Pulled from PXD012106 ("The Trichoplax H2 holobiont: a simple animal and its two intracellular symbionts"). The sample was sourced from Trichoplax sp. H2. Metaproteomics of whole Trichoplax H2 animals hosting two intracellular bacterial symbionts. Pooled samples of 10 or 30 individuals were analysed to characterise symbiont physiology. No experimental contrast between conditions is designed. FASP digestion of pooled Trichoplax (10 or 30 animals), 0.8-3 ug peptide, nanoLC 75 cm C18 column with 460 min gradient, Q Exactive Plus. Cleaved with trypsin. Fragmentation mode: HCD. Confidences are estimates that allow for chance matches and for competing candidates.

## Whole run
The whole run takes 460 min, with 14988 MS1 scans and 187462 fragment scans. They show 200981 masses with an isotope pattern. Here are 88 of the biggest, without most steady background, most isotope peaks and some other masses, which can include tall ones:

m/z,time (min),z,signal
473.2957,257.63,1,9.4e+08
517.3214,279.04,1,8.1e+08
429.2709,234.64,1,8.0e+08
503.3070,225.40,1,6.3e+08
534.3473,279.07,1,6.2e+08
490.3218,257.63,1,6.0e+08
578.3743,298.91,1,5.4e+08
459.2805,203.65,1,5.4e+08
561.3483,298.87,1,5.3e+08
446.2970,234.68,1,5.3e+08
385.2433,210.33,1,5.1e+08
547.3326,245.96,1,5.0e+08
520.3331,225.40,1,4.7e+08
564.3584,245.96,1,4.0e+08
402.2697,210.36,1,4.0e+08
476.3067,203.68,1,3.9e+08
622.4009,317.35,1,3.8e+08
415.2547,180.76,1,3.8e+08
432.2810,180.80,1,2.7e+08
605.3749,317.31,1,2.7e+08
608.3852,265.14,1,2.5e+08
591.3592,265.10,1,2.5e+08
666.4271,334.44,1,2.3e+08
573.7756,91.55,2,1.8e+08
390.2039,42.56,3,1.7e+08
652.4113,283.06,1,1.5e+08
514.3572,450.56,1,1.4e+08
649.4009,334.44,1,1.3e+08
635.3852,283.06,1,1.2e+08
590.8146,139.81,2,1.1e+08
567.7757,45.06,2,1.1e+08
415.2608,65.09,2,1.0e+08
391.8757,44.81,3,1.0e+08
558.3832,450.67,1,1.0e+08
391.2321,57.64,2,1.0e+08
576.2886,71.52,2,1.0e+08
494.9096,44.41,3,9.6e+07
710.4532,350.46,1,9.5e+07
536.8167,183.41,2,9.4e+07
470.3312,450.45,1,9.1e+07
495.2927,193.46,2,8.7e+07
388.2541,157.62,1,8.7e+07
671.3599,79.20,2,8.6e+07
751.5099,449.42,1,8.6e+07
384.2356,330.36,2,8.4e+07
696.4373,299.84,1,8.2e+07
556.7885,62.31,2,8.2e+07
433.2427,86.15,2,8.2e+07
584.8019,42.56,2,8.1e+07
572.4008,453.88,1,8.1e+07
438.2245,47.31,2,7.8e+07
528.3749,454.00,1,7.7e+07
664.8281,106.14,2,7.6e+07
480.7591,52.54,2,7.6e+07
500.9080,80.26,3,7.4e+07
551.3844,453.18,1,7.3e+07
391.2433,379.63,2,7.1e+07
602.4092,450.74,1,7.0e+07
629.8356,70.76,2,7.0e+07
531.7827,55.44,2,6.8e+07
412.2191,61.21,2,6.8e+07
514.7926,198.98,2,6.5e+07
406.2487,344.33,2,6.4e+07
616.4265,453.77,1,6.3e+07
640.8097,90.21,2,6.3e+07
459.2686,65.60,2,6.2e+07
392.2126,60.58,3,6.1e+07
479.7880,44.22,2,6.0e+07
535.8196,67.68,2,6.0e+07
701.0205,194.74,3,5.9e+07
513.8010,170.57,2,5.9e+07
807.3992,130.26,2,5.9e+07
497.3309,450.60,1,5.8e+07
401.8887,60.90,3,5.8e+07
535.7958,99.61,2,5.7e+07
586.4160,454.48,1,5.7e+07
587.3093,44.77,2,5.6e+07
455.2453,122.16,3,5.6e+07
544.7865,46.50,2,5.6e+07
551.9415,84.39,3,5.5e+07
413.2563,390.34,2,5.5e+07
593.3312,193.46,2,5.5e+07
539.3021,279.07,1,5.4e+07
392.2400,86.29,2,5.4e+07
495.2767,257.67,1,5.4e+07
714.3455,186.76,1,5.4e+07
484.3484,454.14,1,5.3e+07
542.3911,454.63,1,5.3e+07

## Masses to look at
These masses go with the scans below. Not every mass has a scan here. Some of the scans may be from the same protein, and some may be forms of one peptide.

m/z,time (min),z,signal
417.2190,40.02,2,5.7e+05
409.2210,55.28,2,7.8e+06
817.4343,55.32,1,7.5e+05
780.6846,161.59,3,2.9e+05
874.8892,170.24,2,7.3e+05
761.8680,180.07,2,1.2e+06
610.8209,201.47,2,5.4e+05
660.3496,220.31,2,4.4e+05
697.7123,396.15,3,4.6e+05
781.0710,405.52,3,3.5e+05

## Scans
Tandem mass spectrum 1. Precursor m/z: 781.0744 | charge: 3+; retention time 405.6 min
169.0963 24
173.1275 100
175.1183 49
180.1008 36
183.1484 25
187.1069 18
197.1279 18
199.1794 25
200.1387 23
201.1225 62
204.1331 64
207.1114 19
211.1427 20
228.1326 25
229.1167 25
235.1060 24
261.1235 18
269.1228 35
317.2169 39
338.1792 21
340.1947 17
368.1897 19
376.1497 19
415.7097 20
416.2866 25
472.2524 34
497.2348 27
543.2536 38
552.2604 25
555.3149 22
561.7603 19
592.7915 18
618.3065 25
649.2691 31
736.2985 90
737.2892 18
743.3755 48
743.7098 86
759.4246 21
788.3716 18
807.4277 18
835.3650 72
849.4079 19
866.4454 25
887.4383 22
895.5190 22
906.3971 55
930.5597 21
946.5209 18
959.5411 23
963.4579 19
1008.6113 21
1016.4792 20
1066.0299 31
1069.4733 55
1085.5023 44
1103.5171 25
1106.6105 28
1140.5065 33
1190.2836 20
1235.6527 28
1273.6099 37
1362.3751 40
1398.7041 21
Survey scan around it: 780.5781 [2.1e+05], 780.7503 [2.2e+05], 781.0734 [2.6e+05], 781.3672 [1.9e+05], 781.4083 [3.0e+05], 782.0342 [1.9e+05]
Explained peaks: 183.15 = a2; 187.11 = y2-17; 204.13 = y2; 211.14 = b2; 269.12 = internal-PGN; 317.22 = y3; 368.19 = internal-PGNV; 416.29 = y4; 472.25 = b9^2; 497.23 = internal-PGNVE; 618.31 = b11^2; 743.38 = y20^3; 743.71 = y20^3+i; 759.42 = y7; 849.41 = b15^2; 866.45 = y15^2; 959.54 = y9; 963.46 = b17^2; 1066.03 = y19^2; 1106.61 = y10; 1235.65 = y11; 1398.70 = y12
Best hit: LPGNVEPVHYEFSLDIDVLGK - 99%
Protein: glutamyl aminopeptidase (TRIADDRAFT_63839, B3RUZ0, Trichoplax adhaerens)
Probably co-isolated: MAITHYAVESVAYAVSNNMDR (3+, m/z 781.37): 175.12 = y1; 649.27 = y5; 736.30 = y6; 788.37 = b7; 835.37 = y7; 887.44 = b8; 1016.48 = b9; 1069.47 = y9; 1103.52 = b10; 1140.51 = y10

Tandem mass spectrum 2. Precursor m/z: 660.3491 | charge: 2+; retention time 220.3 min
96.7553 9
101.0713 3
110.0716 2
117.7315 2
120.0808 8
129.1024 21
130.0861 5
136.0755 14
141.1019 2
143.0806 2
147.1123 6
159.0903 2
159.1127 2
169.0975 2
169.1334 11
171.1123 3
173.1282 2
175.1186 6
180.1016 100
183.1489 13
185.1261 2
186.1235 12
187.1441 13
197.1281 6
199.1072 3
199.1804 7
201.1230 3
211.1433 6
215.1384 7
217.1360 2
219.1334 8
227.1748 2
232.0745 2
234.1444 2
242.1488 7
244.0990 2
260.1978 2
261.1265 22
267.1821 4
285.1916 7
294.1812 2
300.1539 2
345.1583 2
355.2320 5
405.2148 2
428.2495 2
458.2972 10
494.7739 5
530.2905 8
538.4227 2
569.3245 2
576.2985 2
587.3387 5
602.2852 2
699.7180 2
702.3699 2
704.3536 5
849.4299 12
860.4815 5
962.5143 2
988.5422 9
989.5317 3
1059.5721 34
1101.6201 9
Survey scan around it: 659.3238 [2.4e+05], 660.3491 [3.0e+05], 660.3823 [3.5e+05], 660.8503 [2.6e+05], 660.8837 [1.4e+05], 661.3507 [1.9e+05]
Explained peaks: 120.08 = imm F; 129.10 = y1-18; 130.09 = y1-17; 147.11 = y1; 197.13 = b2-64; 260.20 = y2; 261.13 = b2; 294.18 = b3-64; 458.30 = y4; 530.29 = y9^2; 569.32 = y5-18; 587.34 = y5; 602.29 = internal-PLFDE; 702.37 = y6; 849.43 = y7; 962.51 = y8; 1059.57 = y9
Best hit: IM[+15.9949]PLFDEPTLK - 99%
Protein: glutamyl aminopeptidase (TRIADDRAFT_63839, B3RUZ0, Trichoplax adhaerens)

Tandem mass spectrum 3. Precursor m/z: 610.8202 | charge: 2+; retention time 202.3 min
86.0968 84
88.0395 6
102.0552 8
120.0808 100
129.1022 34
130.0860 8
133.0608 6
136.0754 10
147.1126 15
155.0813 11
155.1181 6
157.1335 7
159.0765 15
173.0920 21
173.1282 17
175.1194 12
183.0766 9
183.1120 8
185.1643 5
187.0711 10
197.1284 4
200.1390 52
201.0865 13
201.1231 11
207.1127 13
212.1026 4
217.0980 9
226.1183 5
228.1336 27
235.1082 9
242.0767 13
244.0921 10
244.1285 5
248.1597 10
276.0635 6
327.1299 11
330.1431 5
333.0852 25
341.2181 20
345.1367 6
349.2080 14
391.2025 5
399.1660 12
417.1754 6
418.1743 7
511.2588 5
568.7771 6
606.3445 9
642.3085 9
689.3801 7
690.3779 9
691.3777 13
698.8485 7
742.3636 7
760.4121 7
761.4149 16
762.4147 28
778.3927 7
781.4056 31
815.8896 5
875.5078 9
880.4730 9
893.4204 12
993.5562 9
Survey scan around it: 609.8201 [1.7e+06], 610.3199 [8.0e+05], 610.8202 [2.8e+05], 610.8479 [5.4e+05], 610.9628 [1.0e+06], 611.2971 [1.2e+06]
Explained peaks: 88.04 = imm D; 120.08 = imm F; 129.10 = y1-18; 130.09 = y1-17; 136.08 = imm Y; 147.11 = y1; 183.11 = b2-17; 200.14 = b2; 248.16 = y2; 511.26 = y8^2
Best hit: KAKDGYYFTK - 90%
Protein: glutamyl aminopeptidase (TRIADDRAFT_63839, B3RUZ0, Trichoplax adhaerens)
Probably co-isolated: NILVPTFTTSK (2+, m/z 610.85): 228.13 = b2; 341.22 = b3; 781.41 = y7; 880.47 = y8; 993.56 = y9

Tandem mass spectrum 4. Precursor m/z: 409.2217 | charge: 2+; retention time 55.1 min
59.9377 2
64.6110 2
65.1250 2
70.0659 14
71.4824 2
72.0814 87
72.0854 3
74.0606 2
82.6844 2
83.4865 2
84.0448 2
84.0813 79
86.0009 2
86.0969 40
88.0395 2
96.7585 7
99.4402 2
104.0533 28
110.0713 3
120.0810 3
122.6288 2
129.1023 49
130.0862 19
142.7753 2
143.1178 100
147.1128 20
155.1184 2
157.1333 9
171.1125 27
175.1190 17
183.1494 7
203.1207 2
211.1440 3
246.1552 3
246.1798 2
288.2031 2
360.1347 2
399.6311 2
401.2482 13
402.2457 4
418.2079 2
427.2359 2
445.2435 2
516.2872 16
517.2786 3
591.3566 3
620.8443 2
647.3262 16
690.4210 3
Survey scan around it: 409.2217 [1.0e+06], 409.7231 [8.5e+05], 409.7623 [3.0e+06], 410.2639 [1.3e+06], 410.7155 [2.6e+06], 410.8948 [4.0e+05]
Explained peaks: 72.08 = imm V; 86.10 = imm L/I; 104.05 = imm M; 143.12 = a2; 171.11 = b2; 175.12 = y1; 288.20 = y2; 360.13 = internal-MNN; 402.25 = y3; 516.29 = y4; 647.33 = y5
Best hit: AVMNNIR - 98%
Protein: glutamyl aminopeptidase (TRIADDRAFT_63839, B3RUZ0, Trichoplax adhaerens)

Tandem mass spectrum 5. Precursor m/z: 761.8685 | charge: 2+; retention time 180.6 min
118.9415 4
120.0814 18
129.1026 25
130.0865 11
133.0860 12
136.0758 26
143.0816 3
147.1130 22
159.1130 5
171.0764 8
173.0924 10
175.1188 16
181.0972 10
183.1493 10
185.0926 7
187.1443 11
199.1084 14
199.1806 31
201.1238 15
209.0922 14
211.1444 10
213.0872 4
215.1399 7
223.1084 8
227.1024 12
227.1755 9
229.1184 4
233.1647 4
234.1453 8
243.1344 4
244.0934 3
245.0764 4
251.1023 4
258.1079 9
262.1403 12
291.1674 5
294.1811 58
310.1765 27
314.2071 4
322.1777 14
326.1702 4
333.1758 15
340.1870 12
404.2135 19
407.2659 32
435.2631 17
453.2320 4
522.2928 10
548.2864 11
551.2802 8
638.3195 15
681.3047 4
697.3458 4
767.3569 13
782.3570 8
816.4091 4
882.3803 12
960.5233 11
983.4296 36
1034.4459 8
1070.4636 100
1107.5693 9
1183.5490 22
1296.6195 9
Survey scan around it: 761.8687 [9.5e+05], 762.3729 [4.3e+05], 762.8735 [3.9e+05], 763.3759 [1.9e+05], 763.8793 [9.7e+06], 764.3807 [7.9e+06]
Explained peaks: 120.08 = imm F; 129.10 = y1-18; 130.09 = y1-17; 143.08 = internal-AA; 147.11 = y1; 183.15 = internal-PL-28; 199.11 = a2; 199.18 = internal-LL-28; 201.12 = internal-LS; 209.09 = b2-18; 211.14 = internal-PL; 227.10 = b2; 227.18 = internal-LL; 245.08 = internal-DE; 258.11 = internal-AAD; 262.14 = y2; 314.21 = internal-LLS; 322.18 = b3-18; 333.18 = y3; 340.19 = b3; 404.21 = y4; 435.26 = b4-18; 522.29 = b5-18; 551.28 = y5; 638.32 = y6; 697.35 = y13^2; 767.36 = y7; 882.38 = y8; 983.43 = y9; 1070.46 = y10; 1183.55 = y11; 1296.62 = y12
Best hit: EPLLSTDESFAADK - 99%
Protein: glutamyl aminopeptidase (TRIADDRAFT_63839, B3RUZ0, Trichoplax adhaerens)

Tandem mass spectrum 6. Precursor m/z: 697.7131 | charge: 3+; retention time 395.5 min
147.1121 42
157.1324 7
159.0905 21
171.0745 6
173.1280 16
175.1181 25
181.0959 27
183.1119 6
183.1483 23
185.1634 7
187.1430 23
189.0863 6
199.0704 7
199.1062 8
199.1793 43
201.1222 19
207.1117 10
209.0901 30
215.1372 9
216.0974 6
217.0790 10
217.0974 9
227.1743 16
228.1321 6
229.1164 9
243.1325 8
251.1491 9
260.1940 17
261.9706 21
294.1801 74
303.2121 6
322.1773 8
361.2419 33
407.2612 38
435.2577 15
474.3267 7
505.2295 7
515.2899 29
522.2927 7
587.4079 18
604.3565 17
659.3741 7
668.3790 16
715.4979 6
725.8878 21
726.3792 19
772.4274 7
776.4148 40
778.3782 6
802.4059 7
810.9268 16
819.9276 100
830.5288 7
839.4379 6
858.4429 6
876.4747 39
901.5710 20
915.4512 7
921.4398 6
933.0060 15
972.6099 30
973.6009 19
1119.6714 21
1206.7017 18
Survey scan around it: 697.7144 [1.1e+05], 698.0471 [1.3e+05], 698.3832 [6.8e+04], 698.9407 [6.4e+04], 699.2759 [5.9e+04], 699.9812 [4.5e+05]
Relative to scan 5, the neutral mass is about 568.40 Da heavier. The peaks in common include scan 5's y1. Moved by the same mass: scan 5's y2 to 830.53 (y7 here), y3 to 901.57 (y8 here), y4 to 972.61 (y9 here), y5 to 1119.67 (y10 here), y6 to 1206.70 (y11 here).
Explained peaks: 147.11 = y1; 171.07 = internal-ST-18; 173.13 = internal-LS-28; 183.11 = internal-LS-18; 187.14 = internal-IT-28; 189.09 = internal-ST; 199.07 = internal-TD-18; 199.11 = a2; 199.18 = internal-LL-28; 201.12 = internal-LS; 209.09 = b2-18; 215.14 = internal-IT; 217.08 = internal-TD; 227.17 = internal-LL; 260.19 = y2; 322.18 = b3-18; 361.24 = y3; 407.26 = y7-17^2; 435.26 = b4-18; 474.33 = y4; 522.29 = b5-18; 587.41 = y5; 659.37 = y12-18^2; 668.38 = y12^2; 715.50 = y6; 725.89 = y13^2; 776.41 = y14^2; 810.93 = y15-18^2; 819.93 = y15^2; 830.53 = y7; 876.47 = y16^2; 901.57 = y8; 933.01 = y17^2; 972.61 = y9; 1119.67 = y10; 1206.70 = y11
Best hit: EPLLSTDESFAADKLITLK - 99%
Protein: glutamyl aminopeptidase (TRIADDRAFT_63839, B3RUZ0, Trichoplax adhaerens)

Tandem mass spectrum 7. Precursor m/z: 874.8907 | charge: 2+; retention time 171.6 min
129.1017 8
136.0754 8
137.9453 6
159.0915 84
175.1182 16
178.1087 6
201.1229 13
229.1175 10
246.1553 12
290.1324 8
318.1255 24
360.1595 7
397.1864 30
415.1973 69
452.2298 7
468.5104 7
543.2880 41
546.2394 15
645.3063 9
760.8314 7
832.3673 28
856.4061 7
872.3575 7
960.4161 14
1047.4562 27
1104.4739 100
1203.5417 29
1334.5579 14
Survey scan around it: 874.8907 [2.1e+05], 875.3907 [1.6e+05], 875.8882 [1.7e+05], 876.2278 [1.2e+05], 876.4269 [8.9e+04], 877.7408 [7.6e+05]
Explained peaks: 159.09 = imm W; 175.12 = y1; 201.12 = a2; 229.12 = b2; 246.16 = y2; 290.13 = internal-WM-28; 318.13 = internal-WM; 397.19 = b3-18; 415.20 = b3; 543.29 = y5; 546.24 = b4; 645.31 = b5; 760.83 = y13^2; 832.37 = y7; 960.42 = y8; 1047.46 = y9; 1104.47 = y10; 1203.54 = y11; 1334.56 = y12
Best hit: EVWMVGSQC[+57.0215]EPAEAR - 99%
Protein: glutamyl aminopeptidase (TRIADDRAFT_63839, B3RUZ0, Trichoplax adhaerens)

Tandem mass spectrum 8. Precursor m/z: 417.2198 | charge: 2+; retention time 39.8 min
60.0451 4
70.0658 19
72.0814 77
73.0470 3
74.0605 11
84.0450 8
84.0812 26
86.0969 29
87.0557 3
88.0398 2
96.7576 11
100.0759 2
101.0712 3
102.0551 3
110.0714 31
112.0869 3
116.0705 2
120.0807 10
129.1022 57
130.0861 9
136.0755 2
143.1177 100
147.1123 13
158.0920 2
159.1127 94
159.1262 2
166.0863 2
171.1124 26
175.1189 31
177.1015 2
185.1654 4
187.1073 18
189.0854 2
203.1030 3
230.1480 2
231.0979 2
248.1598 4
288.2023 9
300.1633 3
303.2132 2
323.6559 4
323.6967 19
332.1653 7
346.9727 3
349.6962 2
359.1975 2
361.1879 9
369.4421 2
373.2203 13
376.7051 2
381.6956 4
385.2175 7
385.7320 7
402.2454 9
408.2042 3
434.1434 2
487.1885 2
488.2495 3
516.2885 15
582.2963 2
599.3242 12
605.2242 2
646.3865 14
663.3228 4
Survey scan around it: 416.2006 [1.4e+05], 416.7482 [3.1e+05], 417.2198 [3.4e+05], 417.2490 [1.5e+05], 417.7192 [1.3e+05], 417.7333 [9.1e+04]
Against scan 4, this peptide measures about 16.00 Da heavier. The peaks in common include scan 4's b2, y1, y2, y3 and y4. Moved by the same mass: scan 4's y5 to 663.32.
Explained peaks: 72.08 = imm V; 86.10 = imm L/I; 87.06 = imm N; 112.09 = imm R-17; 143.12 = a2; 158.09 = y1-17; 171.11 = b2; 175.12 = y1; 288.20 = y2; 323.66 = y5-17^2; 332.17 = y5^2; 381.70 = y6^2; 385.22 = y3-17; 402.25 = y3; 516.29 = y4; 599.32 = y5-64; 663.32 = y5
Best hit: AVM[+15.9949]NNIR - 99%
Protein: glutamyl aminopeptidase (TRIADDRAFT_63839, B3RUZ0, Trichoplax adhaerens)

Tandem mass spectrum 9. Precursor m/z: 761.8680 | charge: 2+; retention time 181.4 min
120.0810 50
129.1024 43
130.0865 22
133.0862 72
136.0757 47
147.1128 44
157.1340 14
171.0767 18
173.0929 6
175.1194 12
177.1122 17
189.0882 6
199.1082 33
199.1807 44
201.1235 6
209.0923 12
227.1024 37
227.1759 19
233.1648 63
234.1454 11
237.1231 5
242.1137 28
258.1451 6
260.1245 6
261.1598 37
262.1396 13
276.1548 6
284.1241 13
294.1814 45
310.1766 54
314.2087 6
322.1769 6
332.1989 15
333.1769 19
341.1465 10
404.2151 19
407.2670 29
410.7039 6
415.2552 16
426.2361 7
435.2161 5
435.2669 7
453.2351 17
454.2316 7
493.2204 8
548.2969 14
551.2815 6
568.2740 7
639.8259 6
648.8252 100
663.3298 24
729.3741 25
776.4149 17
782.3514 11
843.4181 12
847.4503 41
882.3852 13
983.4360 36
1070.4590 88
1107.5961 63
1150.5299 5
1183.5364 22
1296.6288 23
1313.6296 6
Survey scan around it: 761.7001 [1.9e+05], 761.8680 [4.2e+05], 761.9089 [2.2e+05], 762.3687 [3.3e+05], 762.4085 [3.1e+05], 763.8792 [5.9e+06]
The same precursor as scan 5. Shared peaks include scan 5's y3, y4, y5, y8, y9, y10, y11 and y12.
Explained peaks: 120.08 = imm F; 129.10 = y1-18; 130.09 = y1-17; 147.11 = y1; 199.11 = a2; 209.09 = b2-18; 227.10 = b2; 262.14 = y2; 314.21 = internal-LLS; 322.18 = b3-18; 333.18 = y3; 404.22 = y4; 415.26 = internal-LLST; 551.28 = y5; 648.83 = y12^2; 882.39 = y8; 983.44 = y9; 1070.46 = y10; 1183.54 = y11; 1296.63 = y12
Best hit: EPLLSTDESFAADK - 99%
Protein: glutamyl aminopeptidase (TRIADDRAFT_63839, B3RUZ0, Trichoplax adhaerens)

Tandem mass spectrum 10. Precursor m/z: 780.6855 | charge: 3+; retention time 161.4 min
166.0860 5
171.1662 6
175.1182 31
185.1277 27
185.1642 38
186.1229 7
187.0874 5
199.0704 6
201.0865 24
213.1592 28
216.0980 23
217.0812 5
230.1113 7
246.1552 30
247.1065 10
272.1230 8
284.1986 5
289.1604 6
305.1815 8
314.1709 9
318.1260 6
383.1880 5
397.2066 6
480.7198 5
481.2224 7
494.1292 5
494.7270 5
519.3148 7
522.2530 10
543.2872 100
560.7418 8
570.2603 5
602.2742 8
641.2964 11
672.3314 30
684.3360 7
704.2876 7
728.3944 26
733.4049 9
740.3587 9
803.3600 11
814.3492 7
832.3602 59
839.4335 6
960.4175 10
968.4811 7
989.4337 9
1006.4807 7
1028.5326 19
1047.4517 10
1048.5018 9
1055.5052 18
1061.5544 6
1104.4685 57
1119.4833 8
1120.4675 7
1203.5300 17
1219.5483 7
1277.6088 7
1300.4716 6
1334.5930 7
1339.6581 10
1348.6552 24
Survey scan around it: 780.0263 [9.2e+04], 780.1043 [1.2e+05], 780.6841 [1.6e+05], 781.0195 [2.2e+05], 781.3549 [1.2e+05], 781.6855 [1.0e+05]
Relative to scan 7, the neutral mass is about 591.27 Da heavier. Shared peaks include scan 7's y1, y2, y5, y7, y8, y9, y10 and y11.
Explained peaks: 175.12 = y1; 186.12 = internal-GK; 201.09 = internal-AE; 216.10 = internal-SQ; 246.16 = y2; 272.12 = internal-AEA; 318.13 = internal-WM; 480.72 = y8^2; 494.73 = b8-18^2; 543.29 = y5; 560.74 = b9-17^2; 602.27 = y11^2; 672.33 = y6; 704.29 = b6-17; 803.36 = b7-17; 814.35 = y7-18; 832.36 = y7; 960.42 = y8; 989.43 = b8-17; 1047.45 = y9; 1104.47 = y10; 1119.48 = b9-18; 1120.47 = b9-17; 1203.53 = y11; 1219.55 = b10-17; 1334.59 = y12
Best hit: QYDGKEVWMVGSQC[+57.0215]EPAEAR - 99%
Protein: glutamyl aminopeptidase (TRIADDRAFT_63839, B3RUZ0, Trichoplax adhaerens)

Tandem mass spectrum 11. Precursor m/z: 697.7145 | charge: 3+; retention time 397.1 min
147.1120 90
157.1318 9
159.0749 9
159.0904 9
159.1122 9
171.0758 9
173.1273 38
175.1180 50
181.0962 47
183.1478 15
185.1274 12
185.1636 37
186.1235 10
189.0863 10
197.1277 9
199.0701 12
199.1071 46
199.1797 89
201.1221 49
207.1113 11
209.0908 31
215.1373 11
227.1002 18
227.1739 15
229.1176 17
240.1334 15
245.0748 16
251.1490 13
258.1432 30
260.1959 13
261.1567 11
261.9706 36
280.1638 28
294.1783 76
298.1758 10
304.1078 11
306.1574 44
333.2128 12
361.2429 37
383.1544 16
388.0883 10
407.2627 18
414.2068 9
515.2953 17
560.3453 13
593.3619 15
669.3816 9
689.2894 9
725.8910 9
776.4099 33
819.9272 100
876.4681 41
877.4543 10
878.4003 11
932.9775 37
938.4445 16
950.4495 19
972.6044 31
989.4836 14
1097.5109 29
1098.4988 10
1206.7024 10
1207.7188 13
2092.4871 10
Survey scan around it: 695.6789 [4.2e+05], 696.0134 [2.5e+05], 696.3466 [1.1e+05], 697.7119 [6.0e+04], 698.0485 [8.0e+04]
The same precursor as scan 6, but 2 min later. Recurring here: that scan's y2, y3, y9, y11, y13^2, y14^2, y15^2 and y16^2.
Explained peaks: 147.11 = y1; 199.11 = a2; 209.09 = b2-18; 227.10 = b2; 260.20 = y2; 361.24 = y3; 560.35 = y10^2; 725.89 = y13^2; 776.41 = y14^2; 819.93 = y15^2; 876.47 = y16^2; 972.60 = y9; 1206.70 = y11
Best hit: EPLLSTDESFAADKLITLK - 99%
Protein: glutamyl aminopeptidase (TRIADDRAFT_63839, B3RUZ0, Trichoplax adhaerens)

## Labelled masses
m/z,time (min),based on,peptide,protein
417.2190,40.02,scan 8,AVM[+15.9949]NNIR,glutamyl aminopeptidase (B3RUZ0)
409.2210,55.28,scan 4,AVMNNIR,glutamyl aminopeptidase (B3RUZ0)
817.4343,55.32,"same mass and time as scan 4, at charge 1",AVMNNIR,glutamyl aminopeptidase (B3RUZ0)
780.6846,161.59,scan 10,QYDGKEVWMVGSQC[+57.0215]EPAEAR,glutamyl aminopeptidase (B3RUZ0)
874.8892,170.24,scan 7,EVWMVGSQC[+57.0215]EPAEAR,glutamyl aminopeptidase (B3RUZ0)
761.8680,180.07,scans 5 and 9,EPLLSTDESFAADK,glutamyl aminopeptidase (B3RUZ0)
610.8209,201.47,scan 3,KAKDGYYFTK,glutamyl aminopeptidase (B3RUZ0)
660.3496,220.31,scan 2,IM[+15.9949]PLFDEPTLK,glutamyl aminopeptidase (B3RUZ0)
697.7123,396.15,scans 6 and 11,EPLLSTDESFAADKLITLK,glutamyl aminopeptidase (B3RUZ0)
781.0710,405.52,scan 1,LPGNVEPVHYEFSLDIDVLGK,glutamyl aminopeptidase (B3RUZ0)

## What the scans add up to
- Scans 1, 2, 3, 4, 5, 6, 7, 8, 9, 10 and 11: 8 peptides of glutamyl aminopeptidase (TRIADDRAFT_63839, B3RUZ0, Trichoplax adhaerens). These scans cover residues 12-21, 107-134, 165-183, 231-250 and 252-262 of its 671 residues.